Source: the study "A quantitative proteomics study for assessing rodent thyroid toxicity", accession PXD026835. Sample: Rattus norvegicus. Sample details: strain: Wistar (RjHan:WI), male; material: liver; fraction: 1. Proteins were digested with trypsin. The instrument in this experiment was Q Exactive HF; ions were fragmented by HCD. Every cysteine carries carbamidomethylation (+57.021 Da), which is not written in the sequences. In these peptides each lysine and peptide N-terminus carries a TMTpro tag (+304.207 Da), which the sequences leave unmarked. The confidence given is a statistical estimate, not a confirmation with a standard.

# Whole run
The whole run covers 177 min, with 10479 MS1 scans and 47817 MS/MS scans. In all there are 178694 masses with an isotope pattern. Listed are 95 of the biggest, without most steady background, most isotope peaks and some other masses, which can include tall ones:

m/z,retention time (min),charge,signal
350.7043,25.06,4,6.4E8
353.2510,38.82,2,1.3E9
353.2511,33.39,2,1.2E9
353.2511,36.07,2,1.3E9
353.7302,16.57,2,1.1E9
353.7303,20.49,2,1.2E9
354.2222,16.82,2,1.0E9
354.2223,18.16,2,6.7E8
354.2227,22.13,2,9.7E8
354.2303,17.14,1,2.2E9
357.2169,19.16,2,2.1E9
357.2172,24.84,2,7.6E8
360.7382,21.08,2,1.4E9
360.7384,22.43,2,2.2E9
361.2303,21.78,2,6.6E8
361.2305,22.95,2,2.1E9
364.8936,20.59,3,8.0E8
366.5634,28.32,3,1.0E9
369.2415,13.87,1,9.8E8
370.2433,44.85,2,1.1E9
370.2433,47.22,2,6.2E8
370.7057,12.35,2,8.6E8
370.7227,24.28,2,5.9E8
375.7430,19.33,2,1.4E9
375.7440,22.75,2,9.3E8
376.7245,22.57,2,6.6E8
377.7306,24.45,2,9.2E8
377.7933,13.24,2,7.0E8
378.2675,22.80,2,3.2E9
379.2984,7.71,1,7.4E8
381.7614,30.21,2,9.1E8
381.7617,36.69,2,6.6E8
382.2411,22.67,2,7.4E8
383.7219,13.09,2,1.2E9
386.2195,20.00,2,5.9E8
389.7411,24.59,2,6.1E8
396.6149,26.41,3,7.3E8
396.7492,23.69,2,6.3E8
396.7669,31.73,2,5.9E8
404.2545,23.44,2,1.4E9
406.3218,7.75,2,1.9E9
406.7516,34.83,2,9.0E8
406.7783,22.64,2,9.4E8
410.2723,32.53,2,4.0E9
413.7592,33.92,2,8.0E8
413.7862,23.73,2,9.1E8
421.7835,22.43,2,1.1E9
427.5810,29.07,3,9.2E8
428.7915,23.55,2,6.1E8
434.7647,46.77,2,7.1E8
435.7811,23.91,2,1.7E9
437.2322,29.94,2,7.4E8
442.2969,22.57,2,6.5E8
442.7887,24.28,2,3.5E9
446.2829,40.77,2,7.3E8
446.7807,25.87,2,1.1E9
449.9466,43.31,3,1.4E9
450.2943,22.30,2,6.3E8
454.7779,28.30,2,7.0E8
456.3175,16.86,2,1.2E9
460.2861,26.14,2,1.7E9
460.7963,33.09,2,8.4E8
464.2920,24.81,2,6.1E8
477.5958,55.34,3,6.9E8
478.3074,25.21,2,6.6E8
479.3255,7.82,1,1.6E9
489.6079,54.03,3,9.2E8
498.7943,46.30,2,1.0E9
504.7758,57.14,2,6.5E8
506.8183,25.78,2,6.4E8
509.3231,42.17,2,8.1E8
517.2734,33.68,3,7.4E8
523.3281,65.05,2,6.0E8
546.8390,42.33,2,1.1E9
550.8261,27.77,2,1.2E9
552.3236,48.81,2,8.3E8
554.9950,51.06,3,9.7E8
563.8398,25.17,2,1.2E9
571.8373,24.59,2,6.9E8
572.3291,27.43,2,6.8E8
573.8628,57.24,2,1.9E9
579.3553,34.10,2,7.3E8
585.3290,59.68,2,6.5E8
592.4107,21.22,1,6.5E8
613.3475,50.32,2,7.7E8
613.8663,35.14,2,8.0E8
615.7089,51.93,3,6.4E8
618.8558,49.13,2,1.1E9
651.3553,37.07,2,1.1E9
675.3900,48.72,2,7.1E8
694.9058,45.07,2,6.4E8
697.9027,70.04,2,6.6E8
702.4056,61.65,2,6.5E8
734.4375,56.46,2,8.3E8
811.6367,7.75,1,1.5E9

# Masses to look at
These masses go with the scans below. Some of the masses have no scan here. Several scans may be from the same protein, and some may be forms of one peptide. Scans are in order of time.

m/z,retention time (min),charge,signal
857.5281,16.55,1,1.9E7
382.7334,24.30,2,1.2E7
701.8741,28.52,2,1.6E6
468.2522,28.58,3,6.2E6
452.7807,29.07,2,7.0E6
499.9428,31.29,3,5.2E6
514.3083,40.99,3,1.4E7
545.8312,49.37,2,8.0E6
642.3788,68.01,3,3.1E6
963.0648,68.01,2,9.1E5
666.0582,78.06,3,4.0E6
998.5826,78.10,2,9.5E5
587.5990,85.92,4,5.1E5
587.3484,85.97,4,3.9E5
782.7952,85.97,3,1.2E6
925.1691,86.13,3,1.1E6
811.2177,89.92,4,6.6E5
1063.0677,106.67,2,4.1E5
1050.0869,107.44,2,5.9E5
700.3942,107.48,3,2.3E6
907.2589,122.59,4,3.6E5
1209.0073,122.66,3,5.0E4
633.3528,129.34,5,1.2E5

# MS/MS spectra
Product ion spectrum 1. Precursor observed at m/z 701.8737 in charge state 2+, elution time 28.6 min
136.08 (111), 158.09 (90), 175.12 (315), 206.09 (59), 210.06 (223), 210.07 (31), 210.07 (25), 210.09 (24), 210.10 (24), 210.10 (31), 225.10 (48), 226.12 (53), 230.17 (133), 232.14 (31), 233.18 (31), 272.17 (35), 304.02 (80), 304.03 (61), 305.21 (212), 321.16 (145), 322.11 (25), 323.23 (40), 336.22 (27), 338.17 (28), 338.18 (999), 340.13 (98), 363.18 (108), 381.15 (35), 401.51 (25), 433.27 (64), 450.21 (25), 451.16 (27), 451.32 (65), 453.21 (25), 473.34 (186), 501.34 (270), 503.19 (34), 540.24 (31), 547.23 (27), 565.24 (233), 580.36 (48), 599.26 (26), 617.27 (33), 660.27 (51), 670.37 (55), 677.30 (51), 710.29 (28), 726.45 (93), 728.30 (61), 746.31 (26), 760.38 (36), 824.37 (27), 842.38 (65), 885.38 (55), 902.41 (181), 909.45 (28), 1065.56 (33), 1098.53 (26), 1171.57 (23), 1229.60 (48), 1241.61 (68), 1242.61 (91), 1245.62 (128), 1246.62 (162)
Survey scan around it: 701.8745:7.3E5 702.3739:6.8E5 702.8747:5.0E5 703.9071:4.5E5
What each peak is: y1 (175.12) | y2 (338.18) | y3 (453.21) | y4 (540.24) | y5 (677.30) | y7 (902.41) | b2 (501.34) | b4 (726.45) | b7 (1065.56) | y1-NH3 (158.09) | y2-NH3 (321.16) | y5-NH3 (660.27) | y7-NH3 (885.38) | a2 (473.34) | HS internal (225.10) | PQ internal (226.12) | HSD-H2O internal (322.11) | HSD internal (340.13) | PQH internal (363.18) | PQHS internal (450.21) | HSDY internal (503.19) | PQHSD internal (565.24) | PQHSDY internal (728.30) | Y immonium (136.08) | whole tag (305.21)
Top hit: PVPQHSDYR, very strong, 99%

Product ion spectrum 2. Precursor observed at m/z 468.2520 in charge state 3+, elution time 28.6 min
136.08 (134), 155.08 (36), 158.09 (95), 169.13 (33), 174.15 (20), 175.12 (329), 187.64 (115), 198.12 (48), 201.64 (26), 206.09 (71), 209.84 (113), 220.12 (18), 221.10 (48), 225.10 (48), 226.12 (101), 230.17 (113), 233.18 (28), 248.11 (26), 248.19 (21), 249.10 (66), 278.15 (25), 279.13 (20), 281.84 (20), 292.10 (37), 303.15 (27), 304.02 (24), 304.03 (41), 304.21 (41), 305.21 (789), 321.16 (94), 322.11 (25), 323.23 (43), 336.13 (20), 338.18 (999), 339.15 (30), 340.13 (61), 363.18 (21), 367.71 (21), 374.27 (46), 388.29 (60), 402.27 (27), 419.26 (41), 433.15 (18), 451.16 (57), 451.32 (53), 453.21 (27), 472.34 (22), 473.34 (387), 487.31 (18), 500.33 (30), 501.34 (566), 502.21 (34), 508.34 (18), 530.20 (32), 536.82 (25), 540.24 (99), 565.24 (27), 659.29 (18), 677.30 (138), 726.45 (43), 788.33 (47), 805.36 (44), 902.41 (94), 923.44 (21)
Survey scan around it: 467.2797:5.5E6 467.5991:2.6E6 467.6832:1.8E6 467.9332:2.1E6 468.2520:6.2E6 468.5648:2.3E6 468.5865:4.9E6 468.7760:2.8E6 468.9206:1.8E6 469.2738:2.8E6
The same neutral mass as scan 1, in a different charge state and at about the same time. The peaks in common include that scan's b2, b4, y1, y2, y3, y4, y5 and y7.
What each peak is: y1 (175.12) | y2 (338.18) | y3 (453.21) | y4 (540.24) | y5 (677.30) | y5++ (339.15) | y6 (805.36) | y7 (902.41) | b1 (402.27) | b2 (501.34) | b4 (726.45) | y1-NH3 (158.09) | y2-NH3 (321.16) | y5-H2O (659.29) | y6-NH3 (788.33) | a1 (374.27) | a2 (473.34) | PQ-CO internal (198.12) | HS internal (225.10) | PQ internal (226.12) | HSD-H2O internal (322.11) | HSD internal (340.13) | PQH internal (363.18) | PQHSD internal (565.24) | Y immonium (136.08) | whole tag (305.21)
Top hit: PVPQHSDYR, very strong, 99%

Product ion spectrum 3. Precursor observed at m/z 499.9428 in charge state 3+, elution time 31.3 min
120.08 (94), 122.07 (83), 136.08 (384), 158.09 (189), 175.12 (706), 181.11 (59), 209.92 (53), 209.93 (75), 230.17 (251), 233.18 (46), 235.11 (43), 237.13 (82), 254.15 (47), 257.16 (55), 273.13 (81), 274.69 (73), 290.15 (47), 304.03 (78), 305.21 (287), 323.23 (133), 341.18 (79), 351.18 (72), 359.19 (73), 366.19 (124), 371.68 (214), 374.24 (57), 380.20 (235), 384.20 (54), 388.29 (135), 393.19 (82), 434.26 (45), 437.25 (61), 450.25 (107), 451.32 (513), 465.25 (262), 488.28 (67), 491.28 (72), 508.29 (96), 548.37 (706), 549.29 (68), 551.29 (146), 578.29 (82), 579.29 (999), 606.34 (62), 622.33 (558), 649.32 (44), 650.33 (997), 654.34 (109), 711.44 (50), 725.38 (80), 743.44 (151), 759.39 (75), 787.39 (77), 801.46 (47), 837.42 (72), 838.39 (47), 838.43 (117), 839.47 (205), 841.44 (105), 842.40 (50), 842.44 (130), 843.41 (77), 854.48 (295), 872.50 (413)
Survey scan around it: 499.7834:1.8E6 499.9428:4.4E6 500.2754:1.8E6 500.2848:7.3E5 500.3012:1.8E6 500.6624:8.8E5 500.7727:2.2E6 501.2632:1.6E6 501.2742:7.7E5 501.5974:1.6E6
What each peak is: y1 (451.32) | y2 (548.37) | y2++ (274.69) | y3 (711.44) | b1 (465.25) | b2 (579.29) | b3 (650.33) | b4 (787.39) | a1 (437.25) | a2 (551.29) | a3 (622.33) | a4 (759.39) | Y immonium (136.08) | whole tag (305.21)
Top hit: CNAHYPK, very strong, 98%

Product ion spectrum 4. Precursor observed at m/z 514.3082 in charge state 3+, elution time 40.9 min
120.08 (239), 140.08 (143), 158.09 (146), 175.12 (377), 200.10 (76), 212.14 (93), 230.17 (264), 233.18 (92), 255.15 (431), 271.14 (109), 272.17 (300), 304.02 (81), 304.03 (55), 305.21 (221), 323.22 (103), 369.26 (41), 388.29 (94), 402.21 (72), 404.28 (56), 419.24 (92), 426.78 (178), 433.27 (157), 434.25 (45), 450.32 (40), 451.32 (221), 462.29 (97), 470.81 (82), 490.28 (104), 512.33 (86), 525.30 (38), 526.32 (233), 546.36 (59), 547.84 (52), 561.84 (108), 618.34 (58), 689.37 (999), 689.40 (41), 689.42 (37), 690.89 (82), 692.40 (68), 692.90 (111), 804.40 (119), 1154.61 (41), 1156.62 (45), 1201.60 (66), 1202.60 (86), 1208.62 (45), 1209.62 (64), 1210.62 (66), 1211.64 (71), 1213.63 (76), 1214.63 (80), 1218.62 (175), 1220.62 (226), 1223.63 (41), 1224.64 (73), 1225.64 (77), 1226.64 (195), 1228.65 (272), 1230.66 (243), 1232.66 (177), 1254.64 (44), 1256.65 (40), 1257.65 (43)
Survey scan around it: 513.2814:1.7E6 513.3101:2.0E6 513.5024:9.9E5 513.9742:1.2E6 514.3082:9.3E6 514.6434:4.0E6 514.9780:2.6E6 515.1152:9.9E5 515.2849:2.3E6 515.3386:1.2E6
What each peak is: y1 (175.12) | y2 (272.17) | y3 (419.24) | y4 (490.28) | y5 (618.34) | y6 (689.37) | y7 (804.40) | b1++ (369.26) | b2++ (426.78) | b3++ (462.29) | b4++ (526.32) | b5++ (561.84) | y1-NH3 (158.09) | y2-NH3 (255.15) | y3-NH3 (402.21) | AQ internal (200.10) | AQA internal (271.14) | F immonium (120.08) | whole tag (305.21)
Top hit: KDAQAFPR, very strong, 99%

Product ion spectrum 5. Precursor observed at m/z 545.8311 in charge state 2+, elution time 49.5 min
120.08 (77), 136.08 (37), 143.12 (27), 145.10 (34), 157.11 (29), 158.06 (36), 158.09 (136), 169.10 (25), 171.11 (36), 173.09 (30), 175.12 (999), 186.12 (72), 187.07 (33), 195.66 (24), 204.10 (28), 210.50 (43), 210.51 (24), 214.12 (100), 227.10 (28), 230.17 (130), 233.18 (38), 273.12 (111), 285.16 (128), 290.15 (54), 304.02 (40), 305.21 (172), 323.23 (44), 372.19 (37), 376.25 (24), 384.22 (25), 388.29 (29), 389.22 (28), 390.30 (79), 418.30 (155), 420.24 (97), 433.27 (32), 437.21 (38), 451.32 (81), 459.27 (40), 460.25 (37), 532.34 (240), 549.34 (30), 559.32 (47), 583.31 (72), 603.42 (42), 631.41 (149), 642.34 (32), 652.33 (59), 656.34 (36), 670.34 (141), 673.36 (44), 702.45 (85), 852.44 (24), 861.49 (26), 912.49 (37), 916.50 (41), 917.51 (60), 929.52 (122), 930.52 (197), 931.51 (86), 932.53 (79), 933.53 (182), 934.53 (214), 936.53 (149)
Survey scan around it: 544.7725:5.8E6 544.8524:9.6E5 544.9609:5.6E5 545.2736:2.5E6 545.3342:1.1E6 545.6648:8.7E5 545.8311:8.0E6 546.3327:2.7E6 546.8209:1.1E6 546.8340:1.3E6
What each peak is: y1 (175.12) | y2 (290.15) | y3 (389.22) | y4 (460.25) | y5 (559.32) | y6 (673.36) | b1 (418.30) | b2 (532.34) | b3 (631.41) | b4 (702.45) | y1-H2O (157.11) | y1-NH3 (158.09) | y2-NH3 (273.12) | y3-NH3 (372.19) | y6-NH3 (656.34) | a1 (390.30) | a3 (603.42) | VA-CO internal (143.12) | VA internal (171.11) | NV-CO internal (186.12) | NV internal (214.12) | NVA internal (285.16) | NVAV internal (384.22) | whole tag (305.21)
Top hit: INVAVDR, very strong, 99%

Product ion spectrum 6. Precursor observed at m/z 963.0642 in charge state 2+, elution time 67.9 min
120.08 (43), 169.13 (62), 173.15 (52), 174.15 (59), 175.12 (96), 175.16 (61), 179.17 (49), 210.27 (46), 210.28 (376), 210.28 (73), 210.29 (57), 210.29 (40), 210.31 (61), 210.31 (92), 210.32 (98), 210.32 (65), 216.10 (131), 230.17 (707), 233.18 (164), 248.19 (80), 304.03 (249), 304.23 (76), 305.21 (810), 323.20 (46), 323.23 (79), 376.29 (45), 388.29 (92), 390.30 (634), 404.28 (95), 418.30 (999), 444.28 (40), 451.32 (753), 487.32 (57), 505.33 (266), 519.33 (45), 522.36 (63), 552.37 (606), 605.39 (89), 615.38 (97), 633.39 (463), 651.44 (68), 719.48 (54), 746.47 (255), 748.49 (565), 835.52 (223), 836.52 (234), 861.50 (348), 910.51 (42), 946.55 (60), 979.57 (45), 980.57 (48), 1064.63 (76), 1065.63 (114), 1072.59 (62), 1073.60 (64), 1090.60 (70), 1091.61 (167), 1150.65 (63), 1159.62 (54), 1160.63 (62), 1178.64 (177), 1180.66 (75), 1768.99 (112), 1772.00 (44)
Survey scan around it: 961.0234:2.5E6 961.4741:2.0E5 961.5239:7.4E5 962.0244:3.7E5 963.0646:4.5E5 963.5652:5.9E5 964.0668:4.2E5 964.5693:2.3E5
What each peak is: y1 (451.32) | y2 (552.37) | y3 (651.44) | y4 (748.49) | y5 (835.52) | y7 (1064.63) | b1 (418.30) | b2 (505.33) | b3 (633.39) | b4 (746.47) | b5 (861.50) | b7 (1090.60) | y6-NH3 (946.55) | b2-H2O (487.32) | b3-H2O (615.38) | b7-H2O (1072.59) | b8-H2O (1159.62) | a1 (390.30) | a3 (605.39) | SQ internal (216.10) | whole tag (305.21) | y5 isotope (836.52) | b7-H2O isotope (1073.60) | b8-H2O isotope (1160.63)
Top hit: ISQLDTQSPVTK, very strong, 99%

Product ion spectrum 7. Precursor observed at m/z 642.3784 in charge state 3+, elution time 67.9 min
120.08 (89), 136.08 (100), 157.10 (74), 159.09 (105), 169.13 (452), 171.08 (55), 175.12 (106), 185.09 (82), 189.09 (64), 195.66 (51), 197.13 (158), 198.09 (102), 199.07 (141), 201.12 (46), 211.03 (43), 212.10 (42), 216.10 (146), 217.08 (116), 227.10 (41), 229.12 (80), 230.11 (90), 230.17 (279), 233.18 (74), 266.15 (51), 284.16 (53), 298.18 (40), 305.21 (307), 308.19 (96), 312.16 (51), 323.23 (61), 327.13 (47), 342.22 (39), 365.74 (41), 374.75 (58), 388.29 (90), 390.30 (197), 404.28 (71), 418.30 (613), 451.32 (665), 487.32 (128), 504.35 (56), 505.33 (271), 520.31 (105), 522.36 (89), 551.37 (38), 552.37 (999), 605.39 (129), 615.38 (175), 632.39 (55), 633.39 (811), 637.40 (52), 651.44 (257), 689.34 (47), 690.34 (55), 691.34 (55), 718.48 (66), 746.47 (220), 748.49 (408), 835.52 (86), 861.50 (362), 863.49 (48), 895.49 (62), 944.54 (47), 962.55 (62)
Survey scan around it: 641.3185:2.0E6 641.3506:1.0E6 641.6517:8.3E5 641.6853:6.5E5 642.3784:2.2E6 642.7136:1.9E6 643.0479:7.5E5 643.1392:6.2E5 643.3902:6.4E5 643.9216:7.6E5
The same neutral mass as scan 6, in a different charge state and at about the same time. Recurring here: that scan's b3, b4, b5, y1, y2, y3, y4 and y5.
What each peak is: y1 (451.32) | y2 (552.37) | y3 (651.44) | y4 (748.49) | y4++ (374.75) | y5 (835.52) | b1 (418.30) | b2 (505.33) | b3 (633.39) | b4 (746.47) | b5 (861.50) | b6 (962.55) | y4-H2O++ (365.74) | b2-H2O (487.32) | b3-H2O (615.38) | b6-H2O (944.54) | a1 (390.30) | a3 (605.39) | a4 (718.48) | SP-CO internal (157.10) | PV-CO internal (169.13) | SP internal (185.09) | DT-CO internal (189.09) | PV internal (197.13) | SQ-H2O internal (198.09) | DT-H2O internal (199.07) | VT internal (201.12) | TQ-H2O internal (212.10) | SQ internal (216.10) | DT internal (217.08) | LD internal (229.12) | TQ internal (230.11) | SPV-H2O internal (266.15) | SPV internal (284.16) | PVT internal (298.18) | whole tag (305.21)
Top hit: ISQLDTQSPVTK, very strong, 99%

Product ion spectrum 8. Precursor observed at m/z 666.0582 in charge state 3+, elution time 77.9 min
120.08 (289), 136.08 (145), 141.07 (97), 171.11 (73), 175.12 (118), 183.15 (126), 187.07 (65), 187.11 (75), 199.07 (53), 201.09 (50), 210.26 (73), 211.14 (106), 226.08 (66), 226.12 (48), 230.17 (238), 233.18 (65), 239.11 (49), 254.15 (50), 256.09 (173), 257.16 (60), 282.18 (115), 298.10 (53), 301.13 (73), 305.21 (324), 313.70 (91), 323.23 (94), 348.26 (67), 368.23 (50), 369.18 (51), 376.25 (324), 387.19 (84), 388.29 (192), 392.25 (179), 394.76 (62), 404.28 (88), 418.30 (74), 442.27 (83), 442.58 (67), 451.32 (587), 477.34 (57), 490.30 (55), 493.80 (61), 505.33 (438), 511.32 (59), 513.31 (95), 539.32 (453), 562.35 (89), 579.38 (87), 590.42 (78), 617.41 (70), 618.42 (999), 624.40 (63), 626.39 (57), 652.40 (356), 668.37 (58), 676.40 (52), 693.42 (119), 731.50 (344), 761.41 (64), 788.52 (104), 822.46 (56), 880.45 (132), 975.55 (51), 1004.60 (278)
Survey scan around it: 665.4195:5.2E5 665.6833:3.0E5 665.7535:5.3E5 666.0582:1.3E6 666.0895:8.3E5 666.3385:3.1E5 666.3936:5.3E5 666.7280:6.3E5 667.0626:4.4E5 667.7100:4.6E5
What each peak is: y1 (451.32) | y2 (579.38) | y3 (693.42) | y4 (822.46) | b1 (392.25) | b2 (505.33) | b3 (618.42) | b4 (731.50) | b5 (788.52) | b7 (1004.60) | y2-NH3 (562.35) | y3-NH3 (676.40) | y6-NH3 (975.55) | a2 (477.34) | a3 (590.42) | LGTD internal (387.19) | whole tag (305.21)
Top hit: SLLLGTDVAENQK, very strong, 99%

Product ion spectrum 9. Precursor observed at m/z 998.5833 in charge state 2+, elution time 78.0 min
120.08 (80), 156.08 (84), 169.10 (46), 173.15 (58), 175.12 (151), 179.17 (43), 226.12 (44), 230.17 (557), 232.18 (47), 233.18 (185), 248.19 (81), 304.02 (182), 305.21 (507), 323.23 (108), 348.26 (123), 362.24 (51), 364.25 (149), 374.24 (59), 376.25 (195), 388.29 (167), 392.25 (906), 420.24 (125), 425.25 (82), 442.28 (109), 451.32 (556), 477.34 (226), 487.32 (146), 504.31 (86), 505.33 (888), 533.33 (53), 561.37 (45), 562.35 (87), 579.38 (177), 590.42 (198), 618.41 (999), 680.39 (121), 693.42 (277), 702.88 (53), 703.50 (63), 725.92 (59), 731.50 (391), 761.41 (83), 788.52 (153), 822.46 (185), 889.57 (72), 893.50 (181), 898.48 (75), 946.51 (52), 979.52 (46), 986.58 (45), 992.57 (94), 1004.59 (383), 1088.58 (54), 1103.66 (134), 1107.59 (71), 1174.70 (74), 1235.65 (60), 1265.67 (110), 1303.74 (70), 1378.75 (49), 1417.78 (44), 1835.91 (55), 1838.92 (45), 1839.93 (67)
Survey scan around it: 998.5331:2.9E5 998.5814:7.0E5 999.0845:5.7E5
Same neutral mass as scan 8, in a different charge state and at about the same time. Recurring here: scan 8's b3, b4, b5, b7, y1, y2, y3 and y4.
What each peak is: y1 (451.32) | y2 (579.38) | y3 (693.42) | y4 (822.46) | y5 (893.50) | y6 (992.57) | y7 (1107.59) | y9 (1265.67) | y10 (1378.75) | b1 (392.25) | b2 (505.33) | b3 (618.41) | b4 (731.50) | b5 (788.52) | b6 (889.57) | b7 (1004.59) | b8 (1103.66) | b9 (1174.70) | b10 (1303.74) | b11 (1417.78) | y2-H2O (561.37) | y2-NH3 (562.35) | b2-H2O (487.32) | b7-H2O (986.58) | a1 (364.25) | a2 (477.34) | a3 (590.42) | a4 (703.50) | whole tag (305.21)
Top hit: SLLLGTDVAENQK, very strong, 99%

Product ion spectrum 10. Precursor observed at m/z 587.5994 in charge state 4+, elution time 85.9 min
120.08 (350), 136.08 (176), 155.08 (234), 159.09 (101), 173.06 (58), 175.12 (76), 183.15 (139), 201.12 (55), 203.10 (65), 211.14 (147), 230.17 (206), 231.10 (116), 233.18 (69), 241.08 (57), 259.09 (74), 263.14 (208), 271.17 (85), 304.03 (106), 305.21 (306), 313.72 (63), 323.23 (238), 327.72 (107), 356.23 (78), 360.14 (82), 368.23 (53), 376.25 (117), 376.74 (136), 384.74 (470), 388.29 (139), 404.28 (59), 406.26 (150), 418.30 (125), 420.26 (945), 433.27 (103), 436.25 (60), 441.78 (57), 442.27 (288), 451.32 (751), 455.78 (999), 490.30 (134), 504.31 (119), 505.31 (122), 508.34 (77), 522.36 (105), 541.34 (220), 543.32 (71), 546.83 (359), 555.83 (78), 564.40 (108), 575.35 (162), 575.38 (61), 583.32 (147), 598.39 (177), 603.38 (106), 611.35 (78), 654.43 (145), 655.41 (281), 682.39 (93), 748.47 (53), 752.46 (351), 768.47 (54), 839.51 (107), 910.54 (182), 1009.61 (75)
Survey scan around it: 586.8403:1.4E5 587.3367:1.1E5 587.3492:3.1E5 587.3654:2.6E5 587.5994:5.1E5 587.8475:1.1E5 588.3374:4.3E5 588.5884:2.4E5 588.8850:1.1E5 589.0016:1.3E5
What each peak is: y1 (451.32) | y2 (598.39) | y3 (655.41) | y4 (752.46) | y4++ (376.74) | y5++ (433.27) | b1 (442.27) | b2 (541.34) | b2++ (271.17) | b3 (654.43) | b3++ (327.72) | b4++ (356.23) | b5 (768.47) | b5++ (384.74) | b6 (839.51) | b6++ (420.26) | b7 (910.54) | b7++ (455.78) | b8 (1009.61) | b8++ (505.31) | b9++ (555.83) | b9-H2O++ (546.83) | b10-H2O++ (611.35) | PG internal (155.08) | IP-CO internal (183.15) | VT internal (201.12) | TE-CO internal (203.10) | IP internal (211.14) | TE internal (231.10) | EE-H2O internal (241.08) | EE internal (259.09) | TEE internal (360.14) | F immonium (120.08) | whole tag (305.21)
Top hit: HVIGGAAVTEEIIPGFK with an M+1 precursor, very strong, 99%

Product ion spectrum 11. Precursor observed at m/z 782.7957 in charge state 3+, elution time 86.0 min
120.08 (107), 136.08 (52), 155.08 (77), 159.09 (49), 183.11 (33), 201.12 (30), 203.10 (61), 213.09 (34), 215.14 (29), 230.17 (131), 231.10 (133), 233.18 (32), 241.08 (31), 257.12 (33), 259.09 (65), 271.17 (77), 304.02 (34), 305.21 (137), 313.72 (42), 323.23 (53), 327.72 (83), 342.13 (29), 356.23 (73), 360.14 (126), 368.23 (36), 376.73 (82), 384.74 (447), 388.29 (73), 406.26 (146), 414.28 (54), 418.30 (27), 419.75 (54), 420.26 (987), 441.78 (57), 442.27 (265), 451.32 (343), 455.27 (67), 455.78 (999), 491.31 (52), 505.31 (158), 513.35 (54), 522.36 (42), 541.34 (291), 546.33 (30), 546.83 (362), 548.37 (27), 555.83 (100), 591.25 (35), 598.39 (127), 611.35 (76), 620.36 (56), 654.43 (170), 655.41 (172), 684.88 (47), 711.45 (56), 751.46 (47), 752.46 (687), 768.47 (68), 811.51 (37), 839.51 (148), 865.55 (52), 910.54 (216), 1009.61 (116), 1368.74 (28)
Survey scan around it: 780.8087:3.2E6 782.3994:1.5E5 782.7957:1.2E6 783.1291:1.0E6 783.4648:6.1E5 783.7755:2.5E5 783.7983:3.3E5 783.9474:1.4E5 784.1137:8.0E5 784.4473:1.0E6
What each peak is: y1 (451.32) | y2 (598.39) | y3 (655.41) | y4 (752.46) | y4++ (376.73) | y5 (865.55) | b1 (442.27) | b2 (541.34) | b2++ (271.17) | b3 (654.43) | b3++ (327.72) | b4 (711.45) | b4++ (356.23) | b5 (768.47) | b5++ (384.74) | b6 (839.51) | b6++ (420.26) | b7 (910.54) | b7++ (455.78) | b8 (1009.61) | b8++ (505.31) | b9++ (555.83) | b10++ (620.36) | b11 (1368.74) | b11++ (684.88) | b9-H2O++ (546.83) | b10-H2O++ (611.35) | a1 (414.28) | a2 (513.35) | a6 (811.51) | PG internal (155.08) | VT-H2O internal (183.11) | VT internal (201.12) | TE-CO internal (203.10) | TE-H2O internal (213.09) | TE internal (231.10) | EE-H2O internal (241.08) | GGAA internal (257.12) | EE internal (259.09) | TEE-H2O internal (342.13) | TEE internal (360.14) | F immonium (120.08) | whole tag (305.21)
Top hit: HVIGGAAVTEEIIPGFK, very strong, 99%

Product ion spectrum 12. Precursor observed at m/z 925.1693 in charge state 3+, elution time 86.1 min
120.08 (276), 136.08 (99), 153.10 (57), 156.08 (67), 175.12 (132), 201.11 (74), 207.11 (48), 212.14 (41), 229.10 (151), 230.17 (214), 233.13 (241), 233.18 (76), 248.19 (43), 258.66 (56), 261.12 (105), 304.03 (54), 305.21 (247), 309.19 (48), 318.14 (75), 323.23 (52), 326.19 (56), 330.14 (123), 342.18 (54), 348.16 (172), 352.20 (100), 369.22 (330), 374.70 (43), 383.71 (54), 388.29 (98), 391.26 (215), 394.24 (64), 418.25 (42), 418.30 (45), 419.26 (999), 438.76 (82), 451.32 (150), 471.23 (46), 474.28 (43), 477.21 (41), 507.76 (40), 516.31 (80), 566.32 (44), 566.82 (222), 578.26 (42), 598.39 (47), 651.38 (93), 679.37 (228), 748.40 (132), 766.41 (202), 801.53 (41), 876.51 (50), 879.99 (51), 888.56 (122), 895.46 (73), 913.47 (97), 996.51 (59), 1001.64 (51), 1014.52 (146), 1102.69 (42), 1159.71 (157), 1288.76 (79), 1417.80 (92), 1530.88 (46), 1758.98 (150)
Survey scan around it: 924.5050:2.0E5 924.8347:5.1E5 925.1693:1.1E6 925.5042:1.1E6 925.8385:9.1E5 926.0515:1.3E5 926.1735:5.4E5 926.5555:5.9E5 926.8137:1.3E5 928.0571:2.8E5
What each peak is: y1 (175.12) | y3 (369.22) | y4 (801.53) | y5 (888.56) | y6 (1001.64) | y7 (1102.69) | y8 (1159.71) | y9 (1288.76) | y10 (1417.80) | y11 (1530.88) | y13 (1758.98) | y13++ (879.99) | b1 (419.26) | b2 (516.31) | b3 (679.37) | b4 (766.41) | b5 (913.47) | b6 (1014.52) | y3-NH3 (352.20) | b4-H2O (748.40) | b5-H2O (895.46) | b6-H2O (996.51) | a1 (391.26) | a3 (651.38) | PM-CO internal (201.11) | PM internal (229.10) | PY-CO internal (233.13) | PY internal (261.12) | PYS-H2O internal (330.14) | PML internal (342.18) | PYS internal (348.16) | PMLE internal (471.23) | FTPM internal (477.21) | F immonium (120.08) | Y immonium (136.08) | whole tag (305.21)
Top hit: NPYSFTPMLEEGTLSKPPR with an M+1 precursor, very strong, 99%

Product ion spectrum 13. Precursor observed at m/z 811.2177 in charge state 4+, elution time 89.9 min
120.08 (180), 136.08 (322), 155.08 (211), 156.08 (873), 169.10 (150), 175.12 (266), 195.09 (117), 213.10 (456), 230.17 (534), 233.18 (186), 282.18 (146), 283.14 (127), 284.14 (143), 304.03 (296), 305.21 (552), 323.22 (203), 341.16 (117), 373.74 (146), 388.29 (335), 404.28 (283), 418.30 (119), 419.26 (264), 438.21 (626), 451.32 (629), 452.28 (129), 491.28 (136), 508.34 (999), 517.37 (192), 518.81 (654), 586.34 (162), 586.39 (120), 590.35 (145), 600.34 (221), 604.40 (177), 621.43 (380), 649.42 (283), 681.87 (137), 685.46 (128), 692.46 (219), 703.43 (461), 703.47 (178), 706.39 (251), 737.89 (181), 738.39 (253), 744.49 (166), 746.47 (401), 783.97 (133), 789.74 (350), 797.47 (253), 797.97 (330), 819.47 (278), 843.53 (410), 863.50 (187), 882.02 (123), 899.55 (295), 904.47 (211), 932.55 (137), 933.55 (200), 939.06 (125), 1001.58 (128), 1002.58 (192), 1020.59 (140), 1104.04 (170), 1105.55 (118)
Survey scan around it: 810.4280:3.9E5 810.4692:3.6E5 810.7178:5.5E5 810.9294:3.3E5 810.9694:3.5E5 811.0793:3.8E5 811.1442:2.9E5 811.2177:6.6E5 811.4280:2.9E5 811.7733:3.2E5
What each peak is: y1 (451.32) | y2 (508.34) | y3 (621.43) | y4 (692.46) | b1 (404.28) | b2 (517.37) | b3 (604.40) | b4 (703.47) | b5 (863.50) | b9++ (797.47) | b3-H2O (586.39) | b4-H2O (685.46) | PAI internal (282.18) | whole tag (305.21) | b9++ isotope (797.97)
Top hit: VLSVCPSNKPAIVEAGGMQALGK with an M+3 precursor, weak, 50%; VLSVCPSN(deam)KPAIVEAGGMQALGK with an M+2 precursor, very weak, 30%; VLSVCPSNKPAIVEAGGMQ(deam)ALGK with an M+2 precursor, very weak, 10%

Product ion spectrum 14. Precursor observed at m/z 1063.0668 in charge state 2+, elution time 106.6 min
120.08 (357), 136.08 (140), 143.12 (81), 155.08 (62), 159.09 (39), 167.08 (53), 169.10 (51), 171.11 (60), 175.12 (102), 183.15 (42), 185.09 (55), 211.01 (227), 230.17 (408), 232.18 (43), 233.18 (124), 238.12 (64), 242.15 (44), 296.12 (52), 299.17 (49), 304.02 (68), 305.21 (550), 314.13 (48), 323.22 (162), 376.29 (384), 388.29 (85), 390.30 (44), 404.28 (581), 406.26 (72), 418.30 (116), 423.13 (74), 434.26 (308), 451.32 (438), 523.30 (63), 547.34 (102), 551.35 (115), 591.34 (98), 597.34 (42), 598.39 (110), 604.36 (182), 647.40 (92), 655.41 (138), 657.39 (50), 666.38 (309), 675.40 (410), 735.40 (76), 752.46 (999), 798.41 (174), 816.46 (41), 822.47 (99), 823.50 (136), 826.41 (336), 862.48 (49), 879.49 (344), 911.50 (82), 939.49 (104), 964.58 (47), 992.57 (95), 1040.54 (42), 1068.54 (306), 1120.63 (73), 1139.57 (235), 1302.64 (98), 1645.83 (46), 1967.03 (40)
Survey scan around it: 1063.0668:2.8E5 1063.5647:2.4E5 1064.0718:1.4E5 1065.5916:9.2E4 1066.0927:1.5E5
What each peak is: y1 (451.32) | y2 (598.39) | y3 (655.41) | y4 (752.46) | y5 (823.50) | b1 (404.28) | b2 (551.35) | b3 (666.38) | b4 (826.41) | b5 (939.49) | b6 (1068.54) | b7 (1139.57) | b8 (1302.64) | a1 (376.29) | a4 (798.41) | a5 (911.50) | a6 (1040.54) | PG internal (155.08) | AP internal (169.10) | FDC internal (423.13) | F immonium (120.08) | Y immonium (136.08) | whole tag (305.21)
Top hit: VFDCIEAYAPGFK, very strong, 99%

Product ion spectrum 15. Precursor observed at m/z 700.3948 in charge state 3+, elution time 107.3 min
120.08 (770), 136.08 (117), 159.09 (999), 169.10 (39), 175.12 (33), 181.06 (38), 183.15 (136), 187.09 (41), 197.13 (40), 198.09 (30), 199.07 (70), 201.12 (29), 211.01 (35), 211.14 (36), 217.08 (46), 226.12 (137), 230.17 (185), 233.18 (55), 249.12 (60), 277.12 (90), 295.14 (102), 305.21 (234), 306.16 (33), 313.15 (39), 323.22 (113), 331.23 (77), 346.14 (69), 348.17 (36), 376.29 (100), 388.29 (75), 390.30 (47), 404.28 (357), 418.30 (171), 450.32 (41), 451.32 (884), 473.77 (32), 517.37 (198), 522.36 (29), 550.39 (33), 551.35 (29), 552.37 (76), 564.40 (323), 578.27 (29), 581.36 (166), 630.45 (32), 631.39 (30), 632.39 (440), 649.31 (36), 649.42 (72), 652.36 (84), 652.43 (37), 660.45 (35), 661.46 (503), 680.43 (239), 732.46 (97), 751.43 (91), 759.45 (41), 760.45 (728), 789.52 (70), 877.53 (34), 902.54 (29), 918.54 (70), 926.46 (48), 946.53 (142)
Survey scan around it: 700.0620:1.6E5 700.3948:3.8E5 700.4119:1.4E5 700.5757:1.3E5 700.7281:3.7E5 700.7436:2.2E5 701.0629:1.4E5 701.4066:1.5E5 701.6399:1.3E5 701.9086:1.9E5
What each peak is: y1 (451.32) | y2 (564.40) | y3 (661.46) | y3++ (331.23) | y5 (877.53) | b1 (404.28) | b2 (517.37) | b3 (632.39) | b4 (760.45) | b5 (946.53) | a1 (376.29) | a4 (732.46) | a5 (918.54) | PL-CO internal (183.15) | ES-H2O internal (199.07) | PL internal (211.14) | ES internal (217.08) | FE-CO internal (249.12) | FE internal (277.12) | F immonium (120.08) | W immonium (159.09) | whole tag (305.21)
Top hit: VLDQWFESEPLK, very strong, 99%

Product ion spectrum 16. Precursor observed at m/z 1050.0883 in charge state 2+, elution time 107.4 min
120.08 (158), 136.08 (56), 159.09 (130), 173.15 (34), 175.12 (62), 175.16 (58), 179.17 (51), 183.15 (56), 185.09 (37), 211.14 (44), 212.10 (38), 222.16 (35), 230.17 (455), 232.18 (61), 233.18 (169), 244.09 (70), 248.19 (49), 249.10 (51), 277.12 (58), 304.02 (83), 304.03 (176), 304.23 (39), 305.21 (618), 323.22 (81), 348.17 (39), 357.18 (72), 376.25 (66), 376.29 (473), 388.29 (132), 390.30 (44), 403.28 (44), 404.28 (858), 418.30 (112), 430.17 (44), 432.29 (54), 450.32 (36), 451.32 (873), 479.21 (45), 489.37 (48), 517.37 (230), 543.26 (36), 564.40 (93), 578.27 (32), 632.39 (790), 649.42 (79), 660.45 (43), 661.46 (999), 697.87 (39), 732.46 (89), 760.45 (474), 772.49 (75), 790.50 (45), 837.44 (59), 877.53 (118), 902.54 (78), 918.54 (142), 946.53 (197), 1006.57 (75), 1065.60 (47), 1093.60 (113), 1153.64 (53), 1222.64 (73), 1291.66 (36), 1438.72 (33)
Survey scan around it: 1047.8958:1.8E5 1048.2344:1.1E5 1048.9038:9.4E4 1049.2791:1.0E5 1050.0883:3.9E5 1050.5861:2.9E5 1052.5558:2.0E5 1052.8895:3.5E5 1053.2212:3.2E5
Same neutral mass as scan 15, in a different charge state and at about the same time. Recurring here: that scan's b2, b3, b4, b5, y1, y2, y3 and y5.
What each peak is: y1 (451.32) | y2 (564.40) | y3 (661.46) | y4 (790.50) | y5 (877.53) | y6 (1006.57) | y7 (1153.64) | b1 (404.28) | b2 (517.37) | b3 (632.39) | b4 (760.45) | b5 (946.53) | b6 (1093.60) | b7 (1222.64) | b9 (1438.72) | y4-H2O (772.49) | b8-H2O (1291.66) | a1 (376.29) | a2 (489.37) | a4 (732.46) | a5 (918.54) | a6 (1065.60) | PL-CO internal (183.15) | PL internal (211.14) | DQ internal (244.09) | FE internal (277.12) | LDQ internal (357.18) | DQW internal (430.17) | LDQW internal (543.26) | F immonium (120.08) | W immonium (159.09) | whole tag (305.21)
Top hit: VLDQWFESEPLK, very strong, 99%

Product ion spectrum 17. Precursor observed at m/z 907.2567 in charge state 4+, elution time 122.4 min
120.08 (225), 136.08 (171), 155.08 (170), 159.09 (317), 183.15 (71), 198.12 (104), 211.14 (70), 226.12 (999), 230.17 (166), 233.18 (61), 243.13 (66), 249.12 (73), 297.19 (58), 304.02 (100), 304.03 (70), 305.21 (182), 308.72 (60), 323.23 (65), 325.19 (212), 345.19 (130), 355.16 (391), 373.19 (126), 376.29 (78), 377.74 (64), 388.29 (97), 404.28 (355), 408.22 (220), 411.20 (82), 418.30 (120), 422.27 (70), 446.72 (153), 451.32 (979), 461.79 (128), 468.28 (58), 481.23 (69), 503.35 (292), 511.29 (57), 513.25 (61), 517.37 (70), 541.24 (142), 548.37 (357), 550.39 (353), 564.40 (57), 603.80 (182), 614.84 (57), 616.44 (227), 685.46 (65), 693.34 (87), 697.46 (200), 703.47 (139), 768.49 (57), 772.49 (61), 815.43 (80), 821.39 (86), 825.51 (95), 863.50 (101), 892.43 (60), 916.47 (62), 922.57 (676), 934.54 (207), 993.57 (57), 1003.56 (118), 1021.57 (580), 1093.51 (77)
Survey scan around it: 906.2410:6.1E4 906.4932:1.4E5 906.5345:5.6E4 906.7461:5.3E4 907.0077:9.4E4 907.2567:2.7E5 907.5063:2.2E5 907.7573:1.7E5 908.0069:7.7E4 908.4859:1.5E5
What each peak is: y1 (451.32) | y2 (550.39) | y3 (697.46) | y4 (768.49) | y5 (825.51) | y6 (922.57) | y6++ (461.79) | b1 (404.28) | b2 (503.35) | b3 (616.44) | b4 (703.47) | b5 (863.50) | b6 (934.54) | b7 (1021.57) | b4-H2O (685.46) | b7-H2O (1003.56) | a1 (376.29) | a7 (993.57) | PG internal (155.08) | LP-CO internal (183.15) | PQ-CO internal (198.12) | LP internal (211.14) | PQ internal (226.12) | LE internal (243.13) | TF internal (249.12) | PQV internal (325.19) | PQE internal (355.16) | PGAF internal (373.19) | PQEW internal (541.24) | F immonium (120.08) | W immonium (159.09) | whole tag (305.21)
Top hit: VVLSCASPQVTFLELTPQEWLPGAFVK with an M+1 precursor, very strong, 98%

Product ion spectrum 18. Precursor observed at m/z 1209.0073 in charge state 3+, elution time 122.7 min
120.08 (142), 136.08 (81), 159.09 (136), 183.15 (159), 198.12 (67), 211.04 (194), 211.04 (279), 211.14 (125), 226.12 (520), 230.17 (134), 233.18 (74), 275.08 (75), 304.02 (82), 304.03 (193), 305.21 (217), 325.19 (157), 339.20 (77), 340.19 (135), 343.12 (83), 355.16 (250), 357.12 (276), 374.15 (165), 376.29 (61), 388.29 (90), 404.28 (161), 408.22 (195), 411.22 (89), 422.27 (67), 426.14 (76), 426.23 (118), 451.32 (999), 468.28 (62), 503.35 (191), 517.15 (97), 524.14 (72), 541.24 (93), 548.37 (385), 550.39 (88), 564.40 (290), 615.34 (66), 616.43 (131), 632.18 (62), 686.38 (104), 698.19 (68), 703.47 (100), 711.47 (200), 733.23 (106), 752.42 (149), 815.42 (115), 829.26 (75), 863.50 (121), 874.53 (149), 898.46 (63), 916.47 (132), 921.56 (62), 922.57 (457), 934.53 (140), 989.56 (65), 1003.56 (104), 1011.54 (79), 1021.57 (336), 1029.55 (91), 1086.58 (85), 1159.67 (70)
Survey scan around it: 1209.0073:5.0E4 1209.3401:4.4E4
What each peak is: y1 (451.32) | y2 (550.39) | y6 (922.57) | b1 (404.28) | b2 (503.35) | b3 (616.43) | b4 (703.47) | b5 (863.50) | b6 (934.53) | b7 (1021.57) | b7-H2O (1003.56) | a1 (376.29) | PGA internal (226.12) | PQV internal (325.19) | LPGA internal (339.20) | PQE internal (355.16) | PQVT internal (426.23) | PQEW internal (541.24) | F immonium (120.08) | W immonium (159.09) | whole tag (305.21)
Top hit: VVLSCASPQVTFLELTPQEWLPGAFVK, strong, 90%

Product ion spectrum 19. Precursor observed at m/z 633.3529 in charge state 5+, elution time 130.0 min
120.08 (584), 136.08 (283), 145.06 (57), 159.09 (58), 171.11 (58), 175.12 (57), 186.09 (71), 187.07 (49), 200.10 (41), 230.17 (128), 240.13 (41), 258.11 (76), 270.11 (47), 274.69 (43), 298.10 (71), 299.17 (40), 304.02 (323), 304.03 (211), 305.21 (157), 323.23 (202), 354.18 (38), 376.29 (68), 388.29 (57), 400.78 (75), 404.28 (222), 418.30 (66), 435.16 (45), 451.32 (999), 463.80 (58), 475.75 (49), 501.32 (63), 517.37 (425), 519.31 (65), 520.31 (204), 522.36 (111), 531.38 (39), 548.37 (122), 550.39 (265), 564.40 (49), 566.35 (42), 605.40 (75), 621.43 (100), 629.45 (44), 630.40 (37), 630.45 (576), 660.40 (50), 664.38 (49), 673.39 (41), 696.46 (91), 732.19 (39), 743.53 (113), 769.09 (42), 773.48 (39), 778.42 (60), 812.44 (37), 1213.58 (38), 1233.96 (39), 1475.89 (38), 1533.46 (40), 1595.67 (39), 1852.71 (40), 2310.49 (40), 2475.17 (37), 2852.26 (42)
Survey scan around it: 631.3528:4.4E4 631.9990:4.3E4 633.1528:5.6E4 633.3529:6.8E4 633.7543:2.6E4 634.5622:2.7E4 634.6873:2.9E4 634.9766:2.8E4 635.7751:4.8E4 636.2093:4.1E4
What each peak is: -
Top hit: not identified

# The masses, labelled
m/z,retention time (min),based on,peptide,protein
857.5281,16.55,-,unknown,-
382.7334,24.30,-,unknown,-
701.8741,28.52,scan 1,PVPQHSDYR,Pyroxd2
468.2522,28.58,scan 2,PVPQHSDYR,Pyroxd2
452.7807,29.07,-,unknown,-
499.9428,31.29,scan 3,CNAHYPK,Lasp1
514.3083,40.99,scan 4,KDAQAFPR,Pyroxd2
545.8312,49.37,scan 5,INVAVDR,Pyroxd2
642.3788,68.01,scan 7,ISQLDTQSPVTK,Pyroxd2
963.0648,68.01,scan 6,ISQLDTQSPVTK,Pyroxd2
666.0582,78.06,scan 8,SLLLGTDVAENQK,Pyroxd2
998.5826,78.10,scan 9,SLLLGTDVAENQK,Pyroxd2
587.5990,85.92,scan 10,HVIGGAAVTEEIIPGFK with an M+1 precursor,Pyroxd2
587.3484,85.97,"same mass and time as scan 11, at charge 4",HVIGGAAVTEEIIPGFK,Pyroxd2
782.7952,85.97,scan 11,HVIGGAAVTEEIIPGFK,Pyroxd2
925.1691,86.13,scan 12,NPYSFTPMLEEGTLSKPPR with an M+1 precursor,Pyroxd2
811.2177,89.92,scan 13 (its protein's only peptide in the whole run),VLSVCPSNKPAIVEAGGMQALGK with an M+3 precursor (uncertain),Jup (rests on one peptide)
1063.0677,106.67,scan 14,VFDCIEAYAPGFK,Pyroxd2
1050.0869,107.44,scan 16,VLDQWFESEPLK,Pyroxd2
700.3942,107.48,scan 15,VLDQWFESEPLK,Pyroxd2
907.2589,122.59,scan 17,VVLSCASPQVTFLELTPQEWLPGAFVK with an M+1 precursor,Pyroxd2
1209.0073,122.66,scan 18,VVLSCASPQVTFLELTPQEWLPGAFVK,Pyroxd2
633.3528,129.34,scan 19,unknown,-

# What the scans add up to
- Scans 1, 2, 4, 5, 6, 7, 8, 9, 10, 11, 12, 14, 15, 16, 17 and 18: 10 peptides of Pyridine nucleotide-disulfide oxidoreductase domain-containing protein 2 (Pyroxd2, Q68FT3). These scans cover residues 67-83, 115-146, 154-161, 230-241, 337-363, 365-383, 483-495 and 535-543 of its 581 residues.